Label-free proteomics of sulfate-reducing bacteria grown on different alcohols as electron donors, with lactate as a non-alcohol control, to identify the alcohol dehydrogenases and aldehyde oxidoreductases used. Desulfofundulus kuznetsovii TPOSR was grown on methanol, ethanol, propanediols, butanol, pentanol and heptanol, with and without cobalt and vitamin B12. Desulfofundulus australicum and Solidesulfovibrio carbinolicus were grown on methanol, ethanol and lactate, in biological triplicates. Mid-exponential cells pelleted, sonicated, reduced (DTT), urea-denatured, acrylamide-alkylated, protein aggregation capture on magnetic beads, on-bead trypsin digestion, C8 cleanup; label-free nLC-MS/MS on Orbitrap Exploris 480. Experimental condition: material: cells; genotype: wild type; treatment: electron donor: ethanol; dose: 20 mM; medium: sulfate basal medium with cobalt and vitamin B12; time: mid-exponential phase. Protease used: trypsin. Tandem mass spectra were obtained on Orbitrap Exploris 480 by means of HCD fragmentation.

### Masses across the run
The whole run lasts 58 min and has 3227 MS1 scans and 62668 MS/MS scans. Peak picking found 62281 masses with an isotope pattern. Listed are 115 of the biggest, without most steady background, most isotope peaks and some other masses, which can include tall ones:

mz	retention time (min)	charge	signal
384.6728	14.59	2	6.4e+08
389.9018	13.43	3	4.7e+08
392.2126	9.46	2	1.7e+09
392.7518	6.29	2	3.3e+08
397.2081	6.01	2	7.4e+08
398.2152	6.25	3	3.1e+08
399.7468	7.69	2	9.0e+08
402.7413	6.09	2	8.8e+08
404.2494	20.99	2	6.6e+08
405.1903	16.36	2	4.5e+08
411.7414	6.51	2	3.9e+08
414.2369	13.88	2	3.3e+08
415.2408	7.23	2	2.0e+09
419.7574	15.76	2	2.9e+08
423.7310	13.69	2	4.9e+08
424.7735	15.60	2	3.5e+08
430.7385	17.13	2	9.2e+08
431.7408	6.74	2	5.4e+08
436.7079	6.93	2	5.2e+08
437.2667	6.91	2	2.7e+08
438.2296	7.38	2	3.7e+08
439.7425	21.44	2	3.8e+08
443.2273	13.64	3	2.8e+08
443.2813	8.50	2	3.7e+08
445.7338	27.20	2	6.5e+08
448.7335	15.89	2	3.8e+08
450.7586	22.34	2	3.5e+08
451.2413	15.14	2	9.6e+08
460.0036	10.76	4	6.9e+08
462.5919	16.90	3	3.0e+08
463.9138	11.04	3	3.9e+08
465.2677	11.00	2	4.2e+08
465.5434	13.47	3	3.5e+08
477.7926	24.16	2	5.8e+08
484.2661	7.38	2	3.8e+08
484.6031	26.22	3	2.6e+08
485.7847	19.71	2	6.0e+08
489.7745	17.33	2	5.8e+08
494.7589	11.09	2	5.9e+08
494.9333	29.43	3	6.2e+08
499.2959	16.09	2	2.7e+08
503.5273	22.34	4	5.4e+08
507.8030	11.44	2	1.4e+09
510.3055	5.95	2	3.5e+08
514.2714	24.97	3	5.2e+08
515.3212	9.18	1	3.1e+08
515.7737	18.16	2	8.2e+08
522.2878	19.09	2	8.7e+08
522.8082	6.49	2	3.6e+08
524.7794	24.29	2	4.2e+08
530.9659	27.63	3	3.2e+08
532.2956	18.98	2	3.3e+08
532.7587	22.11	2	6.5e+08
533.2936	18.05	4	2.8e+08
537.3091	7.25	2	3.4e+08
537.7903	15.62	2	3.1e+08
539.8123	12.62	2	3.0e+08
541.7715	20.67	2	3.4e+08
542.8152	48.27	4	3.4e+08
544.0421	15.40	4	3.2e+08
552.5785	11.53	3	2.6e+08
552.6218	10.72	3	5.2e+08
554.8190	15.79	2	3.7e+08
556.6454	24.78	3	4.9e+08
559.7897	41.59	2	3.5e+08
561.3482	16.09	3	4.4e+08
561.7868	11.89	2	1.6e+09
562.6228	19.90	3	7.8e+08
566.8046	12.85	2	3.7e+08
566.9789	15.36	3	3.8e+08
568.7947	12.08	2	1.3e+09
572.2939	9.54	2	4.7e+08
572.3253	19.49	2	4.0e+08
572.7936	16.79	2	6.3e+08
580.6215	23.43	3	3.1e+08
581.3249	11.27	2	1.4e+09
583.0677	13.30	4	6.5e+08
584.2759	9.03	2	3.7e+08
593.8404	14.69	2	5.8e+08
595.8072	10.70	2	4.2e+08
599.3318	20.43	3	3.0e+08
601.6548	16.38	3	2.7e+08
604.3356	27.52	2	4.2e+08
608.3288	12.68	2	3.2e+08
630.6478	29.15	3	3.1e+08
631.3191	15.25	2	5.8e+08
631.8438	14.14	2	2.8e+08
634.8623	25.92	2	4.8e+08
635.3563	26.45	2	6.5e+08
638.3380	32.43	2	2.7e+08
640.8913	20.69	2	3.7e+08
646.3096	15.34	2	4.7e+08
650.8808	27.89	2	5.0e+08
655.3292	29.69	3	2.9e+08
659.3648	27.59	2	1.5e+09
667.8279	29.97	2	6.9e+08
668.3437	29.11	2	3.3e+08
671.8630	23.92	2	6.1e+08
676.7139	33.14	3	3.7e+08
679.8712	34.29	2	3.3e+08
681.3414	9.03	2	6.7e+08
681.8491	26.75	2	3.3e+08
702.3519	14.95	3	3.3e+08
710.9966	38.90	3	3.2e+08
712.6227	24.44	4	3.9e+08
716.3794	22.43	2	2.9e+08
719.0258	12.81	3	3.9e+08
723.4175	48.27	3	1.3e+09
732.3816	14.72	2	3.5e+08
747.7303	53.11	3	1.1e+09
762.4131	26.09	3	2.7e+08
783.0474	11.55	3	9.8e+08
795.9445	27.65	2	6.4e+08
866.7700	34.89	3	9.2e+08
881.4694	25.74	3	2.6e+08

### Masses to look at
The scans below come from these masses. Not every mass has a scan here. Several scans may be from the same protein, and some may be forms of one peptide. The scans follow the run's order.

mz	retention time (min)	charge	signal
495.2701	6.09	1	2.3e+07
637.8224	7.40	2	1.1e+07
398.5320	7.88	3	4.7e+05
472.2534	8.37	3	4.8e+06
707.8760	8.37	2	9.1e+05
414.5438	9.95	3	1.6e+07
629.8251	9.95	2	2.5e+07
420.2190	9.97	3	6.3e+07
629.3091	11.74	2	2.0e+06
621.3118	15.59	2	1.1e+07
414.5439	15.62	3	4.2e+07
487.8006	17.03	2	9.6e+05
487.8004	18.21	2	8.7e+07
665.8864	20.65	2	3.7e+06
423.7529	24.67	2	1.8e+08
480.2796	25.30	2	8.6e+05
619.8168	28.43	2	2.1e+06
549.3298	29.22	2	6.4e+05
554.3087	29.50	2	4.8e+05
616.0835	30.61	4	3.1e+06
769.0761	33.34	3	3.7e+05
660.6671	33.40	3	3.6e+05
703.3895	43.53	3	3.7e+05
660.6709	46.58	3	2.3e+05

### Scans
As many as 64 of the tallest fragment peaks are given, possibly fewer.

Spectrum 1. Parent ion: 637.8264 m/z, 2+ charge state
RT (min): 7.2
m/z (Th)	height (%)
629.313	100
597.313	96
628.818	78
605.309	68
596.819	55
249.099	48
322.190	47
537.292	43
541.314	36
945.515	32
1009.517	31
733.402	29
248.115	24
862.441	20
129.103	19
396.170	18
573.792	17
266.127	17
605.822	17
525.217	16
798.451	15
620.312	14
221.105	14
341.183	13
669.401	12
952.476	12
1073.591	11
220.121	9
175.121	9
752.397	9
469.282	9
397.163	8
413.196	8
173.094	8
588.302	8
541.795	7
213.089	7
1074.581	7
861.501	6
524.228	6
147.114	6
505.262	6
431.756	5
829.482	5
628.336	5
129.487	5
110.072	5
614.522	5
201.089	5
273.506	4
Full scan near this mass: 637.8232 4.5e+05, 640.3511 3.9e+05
First choice: QHFEKPSVM(ox)R
Probability correct: 0.99
Lower-ranked matches: -
Labelled peaks:
- imm. H, 110.072
- y1, 175.121
- b2-H2O, 248.115
- b2-NH3, 249.099
- b2, 266.127
- b3-NH3, 396.170
- b3, 413.196
- y8^2+, 505.262
- b4-H2O, 524.228
- b4-NH3, 525.217
- y5-CH4SO, 541.314
- y9-CH4SO^2+, 541.795
- y9^2+, 573.792
- y5, 605.309
- p-CH4SO^2+, 605.822
- p-H2O^2+, 628.818
- p-NH3^2+, 629.313
- y6, 733.402
- y7-CH4SO, 798.451
- y7, 862.441
- y8-CH4SO, 945.515
- y8, 1009.517

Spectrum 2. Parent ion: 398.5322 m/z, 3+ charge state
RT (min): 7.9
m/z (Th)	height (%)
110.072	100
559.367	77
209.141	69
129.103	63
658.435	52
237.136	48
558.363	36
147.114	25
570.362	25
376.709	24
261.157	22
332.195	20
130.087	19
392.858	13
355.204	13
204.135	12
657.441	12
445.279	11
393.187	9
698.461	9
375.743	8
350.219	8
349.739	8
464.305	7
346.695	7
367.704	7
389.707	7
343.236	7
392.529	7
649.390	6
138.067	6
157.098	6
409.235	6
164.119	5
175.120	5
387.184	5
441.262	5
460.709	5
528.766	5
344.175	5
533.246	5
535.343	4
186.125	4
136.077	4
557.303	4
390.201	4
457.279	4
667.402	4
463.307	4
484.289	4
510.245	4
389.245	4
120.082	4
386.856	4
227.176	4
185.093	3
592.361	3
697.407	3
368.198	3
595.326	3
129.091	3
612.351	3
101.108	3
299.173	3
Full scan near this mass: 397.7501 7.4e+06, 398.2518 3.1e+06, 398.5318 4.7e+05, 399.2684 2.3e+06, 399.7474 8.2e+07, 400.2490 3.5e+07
First choice: unknown
A peptide near this m/z would explain some peaks: HVLLAGGK/2 at m/z 397.75, with y1 147.114, y2 204.135, b2 237.136, y3 261.157, y4 332.195, b3 350.219, y5 445.279, y6 558.363

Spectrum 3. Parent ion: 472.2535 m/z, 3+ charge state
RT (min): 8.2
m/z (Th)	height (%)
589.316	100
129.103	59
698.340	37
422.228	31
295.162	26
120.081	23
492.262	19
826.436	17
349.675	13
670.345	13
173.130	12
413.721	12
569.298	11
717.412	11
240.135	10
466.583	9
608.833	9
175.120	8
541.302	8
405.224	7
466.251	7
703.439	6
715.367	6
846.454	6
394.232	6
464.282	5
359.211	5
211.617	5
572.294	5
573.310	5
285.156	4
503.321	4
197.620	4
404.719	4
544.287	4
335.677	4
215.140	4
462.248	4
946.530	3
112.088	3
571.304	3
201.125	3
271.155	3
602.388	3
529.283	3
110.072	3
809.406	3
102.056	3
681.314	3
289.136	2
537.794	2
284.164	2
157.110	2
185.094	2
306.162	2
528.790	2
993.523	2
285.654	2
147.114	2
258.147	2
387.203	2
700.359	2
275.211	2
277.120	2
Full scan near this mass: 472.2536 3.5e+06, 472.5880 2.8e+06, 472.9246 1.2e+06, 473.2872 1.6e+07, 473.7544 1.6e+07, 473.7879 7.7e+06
First choice: RQHFEKPSVMR
Probability correct: 0.99
Lower-ranked matches: -
Labelled peaks:
- imm. E, 102.056
- imm. H, 110.072
- imm. R-NH3, 112.088
- imm. F, 120.081
- y1-H2O, 157.110
- y1, 175.120
- int(PS), 185.094
- b3^2+, 211.617
- int(EK-H2O), 240.135
- int(EK), 258.147
- int(FE), 277.120
- int(PSV), 284.164
- b4^2+, 285.156
- y2-NH3, 289.136
- y5^2+, 295.162
- y2, 306.162
- b5^2+, 349.675
- y6^2+, 359.211
- a3, 394.232
- b6-H2O^2+, 404.719
- b6^2+, 413.721
- b3, 422.228
- b7^2+, 462.248
- p-H2O^3+, 466.251
- p-NH3^3+, 466.583
- y4, 492.262
- a4, 541.302
- b4, 569.298
- y5-H2O, 571.304
- y5-NH3, 572.294
- y5, 589.316
- a5, 670.345
- b5-NH3, 681.314
- b5, 698.340
- y6, 717.412
- b6-NH3, 809.406
- b6, 826.436
- y7, 846.454
- y8, 993.523

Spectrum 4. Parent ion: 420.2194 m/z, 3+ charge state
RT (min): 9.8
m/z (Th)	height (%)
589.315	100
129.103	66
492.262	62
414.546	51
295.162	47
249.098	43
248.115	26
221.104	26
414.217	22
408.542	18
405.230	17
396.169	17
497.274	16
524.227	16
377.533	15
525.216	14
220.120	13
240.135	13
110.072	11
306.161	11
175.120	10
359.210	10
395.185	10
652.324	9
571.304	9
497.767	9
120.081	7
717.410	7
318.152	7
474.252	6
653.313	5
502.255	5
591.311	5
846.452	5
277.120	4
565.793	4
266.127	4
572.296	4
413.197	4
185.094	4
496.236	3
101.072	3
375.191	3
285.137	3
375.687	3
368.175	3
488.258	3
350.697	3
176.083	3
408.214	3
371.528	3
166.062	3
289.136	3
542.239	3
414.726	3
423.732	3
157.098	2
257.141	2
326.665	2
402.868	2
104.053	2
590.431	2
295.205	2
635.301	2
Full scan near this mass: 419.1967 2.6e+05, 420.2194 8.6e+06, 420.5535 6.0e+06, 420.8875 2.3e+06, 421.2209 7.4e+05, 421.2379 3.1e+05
Relative to scan 1, the neutral mass is about 16.00 Da lighter. Recurring here: that scan's b2, b3 and y1. Moved by the same mass, divided by the ion's charge: scan 1's y5 to 589.315, y6 to 717.410, y7 to 846.452, y9^2+ to 565.793.
First choice: QHFEKPSVMR
Probability correct: 0.99
Lower-ranked matches: -
Labelled peaks:
- a1, 101.072
- imm. M, 104.053
- imm. H, 110.072
- imm. F, 120.081
- int(PS-CO), 157.098
- y1, 175.120
- int(PS), 185.094
- b2-H2O, 248.115
- b2-NH3, 249.098
- int(HF-CO), 257.141
- b2, 266.127
- int(FE), 277.120
- int(HF), 285.137
- y2-NH3, 289.136
- y5^2+, 295.162
- y2, 306.161
- int(SVM), 318.152
- b5-H2O^2+, 326.665
- y6-NH3^2+, 350.697
- y6^2+, 359.210
- b6-H2O^2+, 375.191
- b6-NH3^2+, 375.687
- y9^3+, 377.533
- b3-H2O, 395.185
- b3-NH3, 396.169
- y3, 405.230
- b3, 413.197
- p-H2O^3+, 414.217
- p-NH3^3+, 414.546
- y7-H2O^2+, 414.726
- y7^2+, 423.732
- y4-H2O, 474.252
- y8-H2O^2+, 488.258
- y4, 492.262
- b4-H2O, 524.227
- b4-NH3, 525.216
- b4, 542.239
- y9^2+, 565.793
- y5-H2O, 571.304
- y5, 589.315
- b5-H2O, 652.324
- b5-NH3, 653.313
- y6, 717.410
- y7, 846.452

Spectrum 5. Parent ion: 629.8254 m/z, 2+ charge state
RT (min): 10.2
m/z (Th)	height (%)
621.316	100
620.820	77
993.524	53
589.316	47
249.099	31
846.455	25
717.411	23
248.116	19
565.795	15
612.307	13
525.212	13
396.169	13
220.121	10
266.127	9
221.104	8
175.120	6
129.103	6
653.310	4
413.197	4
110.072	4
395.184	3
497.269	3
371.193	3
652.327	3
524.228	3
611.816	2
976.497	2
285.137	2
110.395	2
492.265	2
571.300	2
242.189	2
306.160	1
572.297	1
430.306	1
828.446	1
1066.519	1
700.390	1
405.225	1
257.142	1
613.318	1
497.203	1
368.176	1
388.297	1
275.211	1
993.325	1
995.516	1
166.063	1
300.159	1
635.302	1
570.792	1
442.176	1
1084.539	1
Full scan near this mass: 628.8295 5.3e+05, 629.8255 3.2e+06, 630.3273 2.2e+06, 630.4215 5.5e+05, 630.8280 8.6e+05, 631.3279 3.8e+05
Same neutral mass as scan 4, at another charge and at about the same time. The peaks in common include that scan's y1, y2, y3, y4, y5, y6, y7 and y9^2+.
First choice: QHFEKPSVMR
Probability correct: 0.99
Lower-ranked matches: -
Labelled peaks:
- imm. H, 110.072
- y1, 175.120
- b2-H2O, 248.116
- b2-NH3, 249.099
- int(HF-CO), 257.142
- b2, 266.127
- int(HF), 285.137
- y2, 306.160
- b3-H2O, 395.184
- b3-NH3, 396.169
- y3, 405.225
- b3, 413.197
- y4, 492.265
- y8^2+, 497.269
- b4-H2O, 524.228
- b4-NH3, 525.212
- y9^2+, 565.795
- y5-H2O, 571.300
- y5-NH3, 572.297
- y5, 589.316
- p-H2O^2+, 620.820
- p-NH3^2+, 621.316
- b5-H2O, 652.327
- b5-NH3, 653.310
- y6-NH3, 700.390
- y6, 717.411
- y7-H2O, 828.446
- y7, 846.455
- y8-NH3, 976.497
- y8, 993.524
- b9-H2O, 1066.519
- b9, 1084.539

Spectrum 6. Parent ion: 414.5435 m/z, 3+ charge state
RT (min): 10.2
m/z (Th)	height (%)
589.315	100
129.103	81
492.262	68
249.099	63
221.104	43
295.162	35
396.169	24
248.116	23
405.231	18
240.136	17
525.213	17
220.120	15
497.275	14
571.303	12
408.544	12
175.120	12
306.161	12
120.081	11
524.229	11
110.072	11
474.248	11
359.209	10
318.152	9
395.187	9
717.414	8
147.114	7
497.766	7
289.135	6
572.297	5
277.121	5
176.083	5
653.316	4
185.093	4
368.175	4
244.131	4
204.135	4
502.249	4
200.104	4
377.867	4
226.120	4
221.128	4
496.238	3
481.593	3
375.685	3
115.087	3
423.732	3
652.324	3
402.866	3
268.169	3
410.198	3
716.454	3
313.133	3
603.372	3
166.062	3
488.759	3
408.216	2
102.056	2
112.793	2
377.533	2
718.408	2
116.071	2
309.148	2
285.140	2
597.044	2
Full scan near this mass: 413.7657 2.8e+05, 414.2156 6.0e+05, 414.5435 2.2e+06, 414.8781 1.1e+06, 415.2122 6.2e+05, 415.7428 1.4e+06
Compared with scan 5, the neutral mass is about 17.03 Da lighter. Recurring here: scan 5's y1, y2, y3, y4, y5 and y6. Moved by the same mass: scan 5's b2 to 249.099, b3 to 396.169.
First choice: (pyro)-QHFEKPSVMR
Probability correct: 0.99
Lower-ranked matches: -
Labelled peaks:
- imm. E, 102.056
- imm. H, 110.072
- imm. F, 120.081
- y1, 175.120
- int(PS), 185.093
- a2, 221.104
- b2, 249.099
- int(FE), 277.121
- y2-NH3, 289.135
- y5^2+, 295.162
- y2, 306.161
- b5-H2O^2+, 318.152
- y6^2+, 359.209
- a3, 368.175
- b6^2+, 375.685
- y9^3+, 377.533
- b3, 396.169
- y3, 405.231
- p-H2O^3+, 408.544
- b7-H2O^2+, 410.198
- y7^2+, 423.732
- y4-H2O, 474.248
- y4, 492.262
- b4, 525.213
- y5-H2O, 571.303
- y5-NH3, 572.297
- y5, 589.315
- b5, 653.316
- y6, 717.414

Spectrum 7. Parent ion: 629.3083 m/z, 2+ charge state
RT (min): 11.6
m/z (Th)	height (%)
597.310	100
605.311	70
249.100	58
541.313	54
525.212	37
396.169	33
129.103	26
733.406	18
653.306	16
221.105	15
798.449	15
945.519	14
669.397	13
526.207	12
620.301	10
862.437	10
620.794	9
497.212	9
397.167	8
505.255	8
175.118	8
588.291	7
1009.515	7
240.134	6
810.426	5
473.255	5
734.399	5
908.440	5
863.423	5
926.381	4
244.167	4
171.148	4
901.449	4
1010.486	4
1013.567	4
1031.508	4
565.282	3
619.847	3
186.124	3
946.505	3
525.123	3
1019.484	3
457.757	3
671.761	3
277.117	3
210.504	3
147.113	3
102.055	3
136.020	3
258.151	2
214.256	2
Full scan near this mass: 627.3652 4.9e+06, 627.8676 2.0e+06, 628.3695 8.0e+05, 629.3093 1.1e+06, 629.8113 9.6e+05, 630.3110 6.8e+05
Relative to scan 6, the neutral mass is about 15.99 Da heavier. Shared peaks include scan 6's b2, b3, b4, b5 and y1. Moved by the same mass: that scan's y5 to 605.311, y6 to 733.406.
First choice: (pyro)-QHFEKPSVM(ox)R
Probability correct: 0.99
Lower-ranked matches: -
Labelled peaks:
- imm. E, 102.055
- y1, 175.118
- a2, 221.105
- b2, 249.100
- int(FE), 277.117
- b3, 396.169
- y8^2+, 505.255
- b4, 525.212
- y5-CH4SO, 541.313
- y9-NH3^2+, 565.282
- y5-NH3, 588.291
- p-CH4SO^2+, 597.310
- y5, 605.311
- p-H2O^2+, 620.301
- p-NH3^2+, 620.794
- b5, 653.306
- y6, 733.406
- y7-CH4SO, 798.449
- y7, 862.437
- y8-CH4SO, 945.519
- y8, 1009.515

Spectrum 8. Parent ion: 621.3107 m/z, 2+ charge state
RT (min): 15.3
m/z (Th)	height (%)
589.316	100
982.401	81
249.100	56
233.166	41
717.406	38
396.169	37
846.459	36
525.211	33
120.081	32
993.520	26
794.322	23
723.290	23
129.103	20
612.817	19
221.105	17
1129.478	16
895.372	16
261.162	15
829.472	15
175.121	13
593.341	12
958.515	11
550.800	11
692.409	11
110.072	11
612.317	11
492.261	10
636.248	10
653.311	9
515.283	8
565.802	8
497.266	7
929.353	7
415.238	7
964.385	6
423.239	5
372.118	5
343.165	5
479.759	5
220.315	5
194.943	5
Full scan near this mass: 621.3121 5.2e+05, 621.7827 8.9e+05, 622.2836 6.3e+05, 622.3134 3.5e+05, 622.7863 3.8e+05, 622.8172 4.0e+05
Same neutral mass as scan 6, in a different charge state, but 5 min later. Recurring here: that scan's b2, b3, b4, b5, y1, y4, y5 and y6.
First choice: (pyro)-QHFEKPSVMR
Probability correct: 0.99
Lower-ranked matches: -
Labelled peaks:
- imm. H, 110.072
- imm. F, 120.081
- y1, 175.121
- a2, 221.105
- b2, 249.100
- b3, 396.169
- y4, 492.261
- y8^2+, 497.266
- b4, 525.211
- y9^2+, 565.802
- y5, 589.316
- p-H2O^2+, 612.317
- b5, 653.311
- y6, 717.406
- y7, 846.459
- y8, 993.520
Likely also present: AAAAEHVAVTFR/2 at m/z 621.84, with y3 423.239, y5 593.341, y6 692.409, y7 829.472, y8 958.515

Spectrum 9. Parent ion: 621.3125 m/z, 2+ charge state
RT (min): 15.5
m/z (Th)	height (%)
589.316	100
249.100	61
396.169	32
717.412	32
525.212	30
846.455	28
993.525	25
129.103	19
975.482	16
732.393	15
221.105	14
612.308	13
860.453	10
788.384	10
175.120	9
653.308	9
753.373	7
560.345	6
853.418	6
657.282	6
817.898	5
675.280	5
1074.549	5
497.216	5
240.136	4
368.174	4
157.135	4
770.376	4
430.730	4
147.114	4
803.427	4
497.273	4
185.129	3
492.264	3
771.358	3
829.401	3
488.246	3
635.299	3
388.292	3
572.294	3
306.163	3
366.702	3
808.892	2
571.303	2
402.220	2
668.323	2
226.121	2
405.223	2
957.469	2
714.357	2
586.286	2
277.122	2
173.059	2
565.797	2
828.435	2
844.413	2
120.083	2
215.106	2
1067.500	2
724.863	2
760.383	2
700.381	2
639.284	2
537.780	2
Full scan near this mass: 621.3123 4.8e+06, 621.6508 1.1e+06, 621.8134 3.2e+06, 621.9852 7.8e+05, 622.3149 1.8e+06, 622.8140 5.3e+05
The same neutral mass as scan 6, in a different charge state, but 5 min later. Shared peaks include scan 6's b3, b4, b5, y1, y2, y4, y5 and y6.
First choice: (pyro)-QHFEKPSVMR
Probability correct: 0.99
Lower-ranked matches: -
Labelled peaks:
- imm. F, 120.083
- y1, 175.120
- a2, 221.105
- b2, 249.100
- int(FE), 277.122
- y2, 306.163
- a3, 368.174
- b3, 396.169
- y4, 492.264
- a4, 497.216
- b4, 525.212
- y9^2+, 565.797
- y5-H2O, 571.303
- y5-NH3, 572.294
- y5, 589.316
- p-H2O^2+, 612.308
- b5-H2O, 635.299
- b5, 653.308
- y6-NH3, 700.381
- y6, 717.412
- y7, 846.455
- y8, 993.525
- b9, 1067.500

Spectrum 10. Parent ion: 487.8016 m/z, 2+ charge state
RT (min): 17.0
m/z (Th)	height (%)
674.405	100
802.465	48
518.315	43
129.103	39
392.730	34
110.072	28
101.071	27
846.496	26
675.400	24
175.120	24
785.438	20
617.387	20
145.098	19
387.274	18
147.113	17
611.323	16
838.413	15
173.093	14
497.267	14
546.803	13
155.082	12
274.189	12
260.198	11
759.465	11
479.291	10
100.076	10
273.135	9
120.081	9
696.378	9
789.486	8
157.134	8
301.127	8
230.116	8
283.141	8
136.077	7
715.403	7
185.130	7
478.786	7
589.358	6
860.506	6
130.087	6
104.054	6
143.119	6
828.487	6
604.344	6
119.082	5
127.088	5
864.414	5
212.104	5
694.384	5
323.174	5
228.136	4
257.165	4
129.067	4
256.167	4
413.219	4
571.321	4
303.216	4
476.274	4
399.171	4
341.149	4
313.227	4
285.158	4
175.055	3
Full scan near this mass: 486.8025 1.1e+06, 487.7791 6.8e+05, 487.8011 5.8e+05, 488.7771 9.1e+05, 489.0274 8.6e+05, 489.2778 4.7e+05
First choice: KSGILSELK
Probability correct: 0.90
Lower-ranked matches: -
Labelled peaks:
- y1-H2O, 129.103
- y1-NH3, 130.087
- y1, 147.113
- y2, 260.198
- y4, 476.274
- p-NH3^2+, 479.291
- y5, 589.358
- b7, 715.403
- y7, 759.465
- b8, 828.487
- y8, 846.496

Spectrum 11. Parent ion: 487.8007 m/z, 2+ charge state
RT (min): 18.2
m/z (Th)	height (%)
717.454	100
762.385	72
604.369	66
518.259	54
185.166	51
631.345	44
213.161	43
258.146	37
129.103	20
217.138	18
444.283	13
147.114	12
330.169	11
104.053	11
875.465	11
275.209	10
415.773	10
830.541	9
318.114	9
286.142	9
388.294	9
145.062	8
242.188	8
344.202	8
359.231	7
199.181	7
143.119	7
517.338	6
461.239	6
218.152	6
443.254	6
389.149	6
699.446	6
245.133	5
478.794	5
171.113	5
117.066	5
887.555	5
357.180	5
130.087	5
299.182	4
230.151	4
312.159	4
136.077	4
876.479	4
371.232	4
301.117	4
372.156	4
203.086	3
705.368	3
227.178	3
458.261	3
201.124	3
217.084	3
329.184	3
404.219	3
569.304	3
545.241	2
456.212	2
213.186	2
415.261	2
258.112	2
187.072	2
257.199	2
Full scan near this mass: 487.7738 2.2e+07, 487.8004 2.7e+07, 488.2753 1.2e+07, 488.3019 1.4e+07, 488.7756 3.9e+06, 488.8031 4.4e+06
First choice: SGILSELKK
Probability correct: 0.99
Lower-ranked matches: -
Labelled peaks:
- a2, 117.066
- y1-H2O, 129.103
- y1-NH3, 130.087
- int(GI-CO), 143.119
- b2, 145.062
- y1, 147.114
- int(GI), 171.113
- int(IL-CO), 199.181
- int(LS), 201.124
- int(SE), 217.084
- int(IL), 227.178
- a3, 230.151
- int(LK), 242.188
- y2-H2O, 257.199
- b3, 258.146
- y2, 275.209
- int(LSE-H2O), 312.159
- int(LSE), 330.169
- y6^2+, 359.231
- b4, 371.232
- y3, 388.294
- y7^2+, 415.773
- int(ILSE), 443.254
- y8^2+, 444.283
- b5, 458.261
- p-H2O^2+, 478.794
- y4, 517.338
- y5, 604.369
- y6-H2O, 699.446
- y6, 717.454
- y7, 830.541
- y8, 887.555
Likely also present: VLMIGGGEAK/2 at m/z 487.77, with b2 213.161, y2 218.152, b3 344.202, y4 404.219, y5 461.239, y6 518.259, y7 631.345, y8 762.385, y9 875.465

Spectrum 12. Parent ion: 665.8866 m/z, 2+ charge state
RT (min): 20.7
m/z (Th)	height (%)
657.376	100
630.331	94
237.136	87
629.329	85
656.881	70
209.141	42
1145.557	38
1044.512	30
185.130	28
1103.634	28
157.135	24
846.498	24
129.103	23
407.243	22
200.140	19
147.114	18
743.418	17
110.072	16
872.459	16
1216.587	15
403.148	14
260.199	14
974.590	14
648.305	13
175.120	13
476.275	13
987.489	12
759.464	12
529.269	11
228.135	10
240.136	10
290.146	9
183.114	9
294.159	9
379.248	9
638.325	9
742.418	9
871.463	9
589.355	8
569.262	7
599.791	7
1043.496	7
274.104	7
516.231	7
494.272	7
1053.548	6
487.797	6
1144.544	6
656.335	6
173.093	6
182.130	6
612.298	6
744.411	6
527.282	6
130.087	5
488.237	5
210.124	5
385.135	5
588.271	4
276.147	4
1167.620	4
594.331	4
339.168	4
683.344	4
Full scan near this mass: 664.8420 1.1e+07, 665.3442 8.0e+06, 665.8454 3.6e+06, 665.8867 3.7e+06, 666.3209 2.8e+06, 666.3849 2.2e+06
Against scan 10, this peptide measures about 356.17 Da heavier. The peaks in common include scan 10's y1, y2, y4, y5, y7 and y8.
First choice: QVEKSGILSELK
Probability correct: 0.99
Lower-ranked matches: -
Labelled peaks:
- y1-H2O, 129.103
- y1-NH3, 130.087
- y1, 147.114
- a2, 200.140
- b2-H2O, 210.124
- b2, 228.135
- y2, 260.199
- b3-H2O, 339.168
- y4, 476.275
- y9^2+, 487.797
- b10-H2O^2+, 527.282
- y5, 589.355
- b6-NH3, 612.298
- b6, 629.329
- p-H2O^2+, 656.881
- p-NH3^2+, 657.376
- b7, 742.418
- y7, 759.464
- y8, 846.498
- y9, 974.590
- y10, 1103.634
- b11-NH3, 1167.620

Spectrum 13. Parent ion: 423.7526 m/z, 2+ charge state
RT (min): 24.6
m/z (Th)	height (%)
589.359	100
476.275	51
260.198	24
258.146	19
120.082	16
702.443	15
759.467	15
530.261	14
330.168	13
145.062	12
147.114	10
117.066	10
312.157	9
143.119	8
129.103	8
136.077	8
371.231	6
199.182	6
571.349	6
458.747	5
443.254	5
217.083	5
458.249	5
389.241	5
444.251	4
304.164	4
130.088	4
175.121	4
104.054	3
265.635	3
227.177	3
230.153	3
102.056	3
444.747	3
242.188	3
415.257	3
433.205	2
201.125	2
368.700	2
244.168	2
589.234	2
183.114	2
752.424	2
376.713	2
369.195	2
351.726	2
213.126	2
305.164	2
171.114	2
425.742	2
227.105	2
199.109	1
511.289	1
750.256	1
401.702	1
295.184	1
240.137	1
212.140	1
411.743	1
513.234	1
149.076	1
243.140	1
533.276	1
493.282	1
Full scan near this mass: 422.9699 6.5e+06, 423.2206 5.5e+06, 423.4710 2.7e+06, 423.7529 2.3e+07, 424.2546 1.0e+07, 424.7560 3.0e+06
Relative to scan 11, the neutral mass is about 128.10 Da lighter. Shared peaks include scan 11's b2, b3, b4 and y1. Moved by the same mass, divided by the ion's charge: that scan's y3 to 260.198 (y2 here), y4 to 389.241 (y3 here), y5 to 476.275 (y4 here), y6 to 589.359 (y5 here), y6^2+ to 295.184 (y5^2+ here).
First choice: SGILSELK
Probability correct: 0.99
Lower-ranked matches: -
Labelled peaks:
- imm. E, 102.056
- a2, 117.066
- y1-H2O, 129.103
- y1-NH3, 130.088
- int(GI-CO), 143.119
- b2, 145.062
- y1, 147.114
- int(GI), 171.114
- int(LS-H2O), 183.114
- int(IL-CO), 199.182
- int(LS), 201.125
- int(SE), 217.083
- int(IL), 227.177
- a3, 230.153
- b3-H2O, 240.137
- y2-H2O, 242.188
- b3, 258.146
- y2, 260.198
- y5^2+, 295.184
- int(LSE-H2O), 312.157
- int(LSE), 330.168
- y6^2+, 351.726
- b4, 371.231
- y3, 389.241
- int(ILSE), 443.254
- y4, 476.275
- y5-H2O, 571.349
- y5, 589.359
- y6, 702.443
- y7, 759.467

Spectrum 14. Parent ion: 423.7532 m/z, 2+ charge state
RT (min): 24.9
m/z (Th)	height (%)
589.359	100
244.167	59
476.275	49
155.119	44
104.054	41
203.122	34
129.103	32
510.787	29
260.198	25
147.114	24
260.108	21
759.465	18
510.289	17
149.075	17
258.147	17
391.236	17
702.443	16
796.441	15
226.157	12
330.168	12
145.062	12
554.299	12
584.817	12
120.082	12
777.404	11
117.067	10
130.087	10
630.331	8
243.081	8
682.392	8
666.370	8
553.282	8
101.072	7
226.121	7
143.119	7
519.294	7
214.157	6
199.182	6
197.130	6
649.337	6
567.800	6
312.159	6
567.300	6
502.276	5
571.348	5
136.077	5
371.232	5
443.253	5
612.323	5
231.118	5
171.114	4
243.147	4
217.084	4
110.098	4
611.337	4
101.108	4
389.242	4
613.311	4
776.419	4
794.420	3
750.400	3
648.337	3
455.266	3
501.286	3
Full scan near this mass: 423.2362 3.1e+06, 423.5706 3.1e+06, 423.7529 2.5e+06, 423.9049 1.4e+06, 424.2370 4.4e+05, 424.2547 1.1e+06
Same precursor as scan 13 and at about the same time. The peaks in common include that scan's b4, y1, y2, y3, y4, y5, y6 and y7.
First choice: SGILSELK
Probability correct: 0.99
Lower-ranked matches: -
Labelled peaks:
- imm. K, 101.108
- a2, 117.067
- y1-H2O, 129.103
- y1-NH3, 130.087
- b2, 145.062
- y1, 147.114
- b3, 258.147
- y2, 260.198
- int(LSE-H2O), 312.159
- int(LSE), 330.168
- b4, 371.232
- y3, 389.242
- int(ILSE), 443.253
- y4, 476.275
- y5-H2O, 571.348
- y5, 589.359
- y6, 702.443
- y7, 759.465
Likely also present: VMQLNKYFPK/3 at m/z 423.24, with b2 231.118, y2 244.167, y3 391.236, y4 554.299, y5 682.392, y6 796.441

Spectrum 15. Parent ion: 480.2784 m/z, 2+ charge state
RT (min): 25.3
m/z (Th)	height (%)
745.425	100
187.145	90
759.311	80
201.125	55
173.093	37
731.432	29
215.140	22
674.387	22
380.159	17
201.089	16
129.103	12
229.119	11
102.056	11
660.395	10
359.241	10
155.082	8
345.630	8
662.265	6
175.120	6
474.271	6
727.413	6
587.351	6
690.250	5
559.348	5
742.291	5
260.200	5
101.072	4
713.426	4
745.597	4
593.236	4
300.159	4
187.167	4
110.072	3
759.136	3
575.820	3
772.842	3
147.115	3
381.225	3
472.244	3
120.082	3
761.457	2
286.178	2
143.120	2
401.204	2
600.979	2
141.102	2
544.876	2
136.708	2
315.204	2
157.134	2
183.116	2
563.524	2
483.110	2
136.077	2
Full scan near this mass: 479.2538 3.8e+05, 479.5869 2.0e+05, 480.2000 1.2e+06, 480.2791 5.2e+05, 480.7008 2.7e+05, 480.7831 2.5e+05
First choice: DIATGLELK
Probability correct: 0.70
Lower-ranked matches: something else (confidence 0.30)
Labelled peaks:
- imm. E, 102.056
- y1-H2O, 129.103
- y1, 147.115
- a2, 201.125
- b2, 229.119
- y2, 260.200
- b3, 300.159
- b4, 401.204
- y5, 559.348
- y6, 660.395
- y7-H2O, 713.426
- y7, 731.432

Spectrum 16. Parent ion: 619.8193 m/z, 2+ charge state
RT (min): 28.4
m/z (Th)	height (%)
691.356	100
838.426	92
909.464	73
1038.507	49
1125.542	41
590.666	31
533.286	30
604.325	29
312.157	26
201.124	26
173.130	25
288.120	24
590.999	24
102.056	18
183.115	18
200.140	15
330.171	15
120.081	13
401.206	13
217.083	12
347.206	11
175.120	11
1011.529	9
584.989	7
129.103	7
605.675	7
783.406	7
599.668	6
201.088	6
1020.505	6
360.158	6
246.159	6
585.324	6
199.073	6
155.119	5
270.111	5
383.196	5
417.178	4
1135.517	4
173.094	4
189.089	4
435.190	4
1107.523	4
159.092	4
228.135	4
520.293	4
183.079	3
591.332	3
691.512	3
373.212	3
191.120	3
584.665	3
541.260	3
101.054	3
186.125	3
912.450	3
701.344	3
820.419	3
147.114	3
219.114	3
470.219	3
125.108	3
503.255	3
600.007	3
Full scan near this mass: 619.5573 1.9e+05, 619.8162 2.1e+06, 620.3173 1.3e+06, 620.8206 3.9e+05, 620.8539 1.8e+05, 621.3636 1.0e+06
First choice: LSEAFSAWTAR
Probability correct: 0.90
Lower-ranked matches: -
Labelled peaks:
- imm. E, 102.056
- imm. F, 120.081
- imm. W, 159.092
- int(TA), 173.094
- a2, 173.130
- y1, 175.120
- int(EA-H2O), 183.079
- b2-H2O, 183.115
- int(SE-CO), 189.089
- int(AF-CO), 191.120
- int(SE-H2O), 199.073
- int(EA), 201.088
- b2, 201.124
- int(SE), 217.083
- int(AF), 219.114
- y2, 246.159
- int(SEA-H2O), 270.111
- int(SEA), 288.120
- b3-H2O, 312.157
- b3, 330.171
- y3, 347.206
- a4, 373.212
- b4-H2O, 383.196
- b4, 401.206
- int(SEAF), 435.190
- y4, 533.286
- y5, 604.325
- y6, 691.356
- y7-H2O, 820.419
- y7, 838.426
- y8, 909.464
- y9-H2O, 1020.505
- y9, 1038.507
- y10-H2O, 1107.523
- y10, 1125.542

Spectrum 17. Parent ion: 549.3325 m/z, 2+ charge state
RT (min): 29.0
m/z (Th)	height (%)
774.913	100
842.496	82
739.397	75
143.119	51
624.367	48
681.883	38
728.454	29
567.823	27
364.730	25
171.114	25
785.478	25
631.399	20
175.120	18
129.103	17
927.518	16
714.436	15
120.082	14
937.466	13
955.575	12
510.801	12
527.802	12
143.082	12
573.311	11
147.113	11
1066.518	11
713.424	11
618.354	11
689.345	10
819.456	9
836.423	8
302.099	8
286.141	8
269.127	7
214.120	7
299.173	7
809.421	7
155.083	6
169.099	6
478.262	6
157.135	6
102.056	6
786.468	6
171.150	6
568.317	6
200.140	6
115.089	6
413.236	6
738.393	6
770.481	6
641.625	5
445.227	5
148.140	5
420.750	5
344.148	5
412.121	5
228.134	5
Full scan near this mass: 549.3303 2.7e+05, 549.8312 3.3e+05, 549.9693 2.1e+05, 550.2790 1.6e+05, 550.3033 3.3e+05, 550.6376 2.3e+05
First choice: AALGGPPLFVR
Probability correct: 0.95
Lower-ranked matches: -
Labelled peaks:
- a2, 115.089
- imm. F, 120.082
- b2, 143.082
- y1, 175.120
- int(LGG), 228.134
- int(ALGG), 299.173
- y6^2+, 364.730
- y8-NH3^2+, 413.236
- y5, 631.399
- y6, 728.454
- y7, 785.478
- y8, 842.496
- y9, 955.575

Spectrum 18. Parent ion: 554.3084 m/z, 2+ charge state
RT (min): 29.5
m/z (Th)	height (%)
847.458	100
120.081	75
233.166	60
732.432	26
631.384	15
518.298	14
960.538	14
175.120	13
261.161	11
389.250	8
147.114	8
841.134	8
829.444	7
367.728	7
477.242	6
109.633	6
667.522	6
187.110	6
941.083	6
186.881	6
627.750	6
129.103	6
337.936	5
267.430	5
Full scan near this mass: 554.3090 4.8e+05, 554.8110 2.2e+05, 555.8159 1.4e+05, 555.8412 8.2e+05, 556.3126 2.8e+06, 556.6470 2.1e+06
First choice: FLDTLELTR
Probability correct: 0.99
Lower-ranked matches: -
Labelled peaks:
- imm. F, 120.081
- y1, 175.120
- a2, 233.166
- b2, 261.161
- y3, 389.250
- b4, 477.242
- y4, 518.298
- y5, 631.384
- y6, 732.432
- y7-H2O, 829.444
- y7, 847.458
- y8, 960.538

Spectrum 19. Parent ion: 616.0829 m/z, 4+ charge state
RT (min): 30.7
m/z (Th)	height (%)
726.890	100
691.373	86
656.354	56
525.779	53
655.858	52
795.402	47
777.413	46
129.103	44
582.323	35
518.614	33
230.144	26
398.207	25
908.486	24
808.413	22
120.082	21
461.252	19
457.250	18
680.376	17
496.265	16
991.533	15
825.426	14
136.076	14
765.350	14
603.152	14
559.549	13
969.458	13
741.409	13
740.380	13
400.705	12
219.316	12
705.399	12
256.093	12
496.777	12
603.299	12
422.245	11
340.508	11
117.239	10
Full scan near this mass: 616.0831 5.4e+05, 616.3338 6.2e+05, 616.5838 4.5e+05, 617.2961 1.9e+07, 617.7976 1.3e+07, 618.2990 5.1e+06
First choice: ILGHSTADLTAAFLHLPEDQRR
Probability correct: 0.99
Lower-ranked matches: -
Labelled peaks:
- imm. F, 120.082
- y3^2+, 230.144
- b8^2+, 398.207
- y6^2+, 400.705
- y7^2+, 457.250
- y11^3+, 461.252
- b10-H2O^2+, 496.265
- y13^3+, 518.614
- y8^2+, 525.779
- y9^2+, 582.323
- y10^2+, 655.858
- y10^2+ isotope, 656.354
- b7, 680.376
- y11^2+, 691.373
- y12^2+, 726.890
- y13^2+, 777.413
- b8, 795.402
- b9, 908.486
- b10-H2O, 991.533

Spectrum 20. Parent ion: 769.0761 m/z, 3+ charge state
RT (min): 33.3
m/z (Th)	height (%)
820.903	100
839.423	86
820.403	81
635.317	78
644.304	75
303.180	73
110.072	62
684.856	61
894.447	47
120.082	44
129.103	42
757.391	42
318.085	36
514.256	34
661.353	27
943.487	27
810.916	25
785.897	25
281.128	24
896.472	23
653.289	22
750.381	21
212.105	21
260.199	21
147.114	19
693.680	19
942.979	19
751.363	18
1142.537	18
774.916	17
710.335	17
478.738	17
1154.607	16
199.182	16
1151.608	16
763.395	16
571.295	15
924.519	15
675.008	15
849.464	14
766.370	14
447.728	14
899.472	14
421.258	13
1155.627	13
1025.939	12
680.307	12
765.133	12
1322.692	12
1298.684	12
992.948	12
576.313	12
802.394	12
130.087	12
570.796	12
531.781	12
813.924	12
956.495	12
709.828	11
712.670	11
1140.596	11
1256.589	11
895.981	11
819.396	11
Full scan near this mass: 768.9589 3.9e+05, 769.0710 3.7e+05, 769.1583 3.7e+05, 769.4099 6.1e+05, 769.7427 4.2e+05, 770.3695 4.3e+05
First choice: ILGHSTADLTAAFLHLPEDQR
Probability correct: 0.90
Lower-ranked matches: -
Labelled peaks:
- imm. H, 110.072
- imm. F, 120.082
- a2, 199.182
- y2, 303.180
- b4, 421.258
- y7^2+, 447.728
- b11-H2O^2+, 531.781
- b12^2+, 576.313
- y5, 644.304
- y19^3+, 693.680
- y6, 757.391
- p-NH3^3+, 763.395
- b15^2+, 774.916
- y7, 894.447
- y16^2+, 899.472
- y17^2+, 942.979
- y17^2+ isotope, 943.487
- b12, 1151.608
- y9, 1154.607
- b13, 1298.684

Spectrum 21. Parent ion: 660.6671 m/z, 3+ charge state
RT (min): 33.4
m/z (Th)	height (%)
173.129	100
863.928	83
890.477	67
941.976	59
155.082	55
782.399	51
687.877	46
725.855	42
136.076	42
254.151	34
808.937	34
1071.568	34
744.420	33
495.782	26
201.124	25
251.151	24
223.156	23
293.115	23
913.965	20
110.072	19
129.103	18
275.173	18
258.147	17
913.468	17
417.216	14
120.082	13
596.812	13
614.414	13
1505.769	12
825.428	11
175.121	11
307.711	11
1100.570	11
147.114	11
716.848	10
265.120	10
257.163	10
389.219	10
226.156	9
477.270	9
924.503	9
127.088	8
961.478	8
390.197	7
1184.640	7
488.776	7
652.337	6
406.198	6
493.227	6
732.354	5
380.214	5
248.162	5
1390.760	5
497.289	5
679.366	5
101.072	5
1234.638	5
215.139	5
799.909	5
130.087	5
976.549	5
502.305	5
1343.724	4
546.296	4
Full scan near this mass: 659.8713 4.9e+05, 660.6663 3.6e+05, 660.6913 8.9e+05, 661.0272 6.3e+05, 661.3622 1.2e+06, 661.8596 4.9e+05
First choice: PGVYLEESDNFDVALRR
Probability correct: 0.99
Lower-ranked matches: -
Labelled peaks:
- imm. F, 120.082
- a2, 127.088
- imm. Y, 136.076
- b2, 155.082
- y1, 175.121
- a3, 226.156
- b3, 254.151
- y5^2+, 307.711
- a4, 389.219
- int(YLE), 406.198
- b4, 417.216
- y8^2+, 495.782
- y10^2+, 596.812
- y5, 614.414
- y12-H2O^2+, 716.848
- y12^2+, 725.855
- y13^2+, 782.399
- y14^2+, 863.928
- y15^2+, 913.468
- y15^2+ isotope, 913.965
- y16^2+, 941.976

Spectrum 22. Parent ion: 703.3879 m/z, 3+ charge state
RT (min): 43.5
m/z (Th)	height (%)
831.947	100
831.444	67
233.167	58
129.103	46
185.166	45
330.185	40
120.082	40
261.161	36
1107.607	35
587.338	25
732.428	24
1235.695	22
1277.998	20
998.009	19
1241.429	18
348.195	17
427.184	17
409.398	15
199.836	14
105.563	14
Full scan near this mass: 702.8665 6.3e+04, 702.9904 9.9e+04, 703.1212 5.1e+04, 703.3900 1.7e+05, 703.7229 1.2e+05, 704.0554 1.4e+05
First choice: IFSVPDDVKFLDTLELTR
Probability correct: 0.90
Lower-ranked matches: -
Labelled peaks:
- imm. F, 120.082
- a2, 233.167
- b2, 261.161
- b3-H2O, 330.185
- b3, 348.195
- int(VPDD), 427.184
- y6, 732.428
- y14^2+, 831.444
- y14^2+ isotope, 831.947
- y9, 1107.607
- y10, 1235.695

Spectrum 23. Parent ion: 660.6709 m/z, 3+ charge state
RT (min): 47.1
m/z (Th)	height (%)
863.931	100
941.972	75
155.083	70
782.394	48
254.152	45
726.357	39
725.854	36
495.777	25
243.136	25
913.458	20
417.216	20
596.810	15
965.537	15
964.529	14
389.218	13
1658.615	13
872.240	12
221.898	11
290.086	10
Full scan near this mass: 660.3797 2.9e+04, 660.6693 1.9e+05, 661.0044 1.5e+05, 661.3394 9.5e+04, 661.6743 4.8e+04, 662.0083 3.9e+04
Same precursor as scan 21, but 14 min later. Shared peaks include that scan's b4, y8^2+, y10^2+, y12^2+, y13^2+, y14^2+, y15^2+ and y16^2+.
First choice: PGVYLEESDNFDVALRR
Probability correct: 0.90
Lower-ranked matches: -
Labelled peaks:
- b2, 155.083
- int(LE), 243.136
- b3, 254.152
- a4, 389.218
- b4, 417.216
- y8^2+, 495.777
- y10^2+, 596.810
- y12^2+, 725.854
- y12^2+ isotope, 726.357
- y13^2+, 782.394
- y14^2+, 863.931
- y15^2+, 913.458
- y16^2+, 941.972

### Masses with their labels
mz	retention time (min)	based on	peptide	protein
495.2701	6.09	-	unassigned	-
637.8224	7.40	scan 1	QHFEKPSVM(ox)R	rpsU
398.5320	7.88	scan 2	unassigned	-
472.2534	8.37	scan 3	RQHFEKPSVMR	rpsU
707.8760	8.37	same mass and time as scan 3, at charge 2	RQHFEKPSVMR	rpsU
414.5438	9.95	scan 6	(pyro)-QHFEKPSVMR	rpsU
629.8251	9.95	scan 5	QHFEKPSVMR	rpsU
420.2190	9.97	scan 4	QHFEKPSVMR	rpsU
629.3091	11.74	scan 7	(pyro)-QHFEKPSVM(ox)R	rpsU
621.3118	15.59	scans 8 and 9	(pyro)-QHFEKPSVMR	rpsU
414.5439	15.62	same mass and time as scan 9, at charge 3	(pyro)-QHFEKPSVMR	rpsU
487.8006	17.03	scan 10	KSGILSELK	rpsU
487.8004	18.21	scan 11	SGILSELKK	rpsU
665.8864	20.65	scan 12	QVEKSGILSELK	rpsU
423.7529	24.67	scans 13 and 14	SGILSELK	rpsU
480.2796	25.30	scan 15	DIATGLELK (uncertain)	Lipoprotein-releasing system transmembrane subunit LolC (A0A4P6HH73), if the peptide is right
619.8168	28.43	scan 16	LSEAFSAWTAR	Molybdenum-pterin-binding protein (A0A4P6HNP0)
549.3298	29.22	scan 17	AALGGPPLFVR	Lipoprotein-releasing system transmembrane subunit LolC (A0A4P6HH73)
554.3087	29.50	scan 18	FLDTLELTR	Molybdenum-pterin-binding protein (A0A4P6HNP0)
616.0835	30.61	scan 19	ILGHSTADLTAAFLHLPEDQRR	Molybdenum-pterin-binding protein (A0A4P6HNP0)
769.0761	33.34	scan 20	ILGHSTADLTAAFLHLPEDQR	Molybdenum-pterin-binding protein (A0A4P6HNP0)
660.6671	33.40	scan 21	PGVYLEESDNFDVALRR	rpsU
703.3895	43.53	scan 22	IFSVPDDVKFLDTLELTR	Molybdenum-pterin-binding protein (A0A4P6HNP0)
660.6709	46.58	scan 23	PGVYLEESDNFDVALRR	rpsU

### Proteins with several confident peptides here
- Scans 1, 3, 4, 5, 6, 7, 8, 9, 10, 11, 12, 13, 14, 21 and 23: 7 peptides of Small ribosomal subunit protein bS21 (rpsU, A0A4P6HKP4, Solidesulfovibrio carbinolicus). These scans cover residues 2-18 and 22-45 of its 66 residues.
- Scans 16, 18, 19, 20 and 22: 5 peptides of Molybdenum-pterin-binding protein (C3Y92_17140, A0A4P6HNP0, Solidesulfovibrio carbinolicus). These scans cover residues 19-47 and 184-205 of its 357 residues.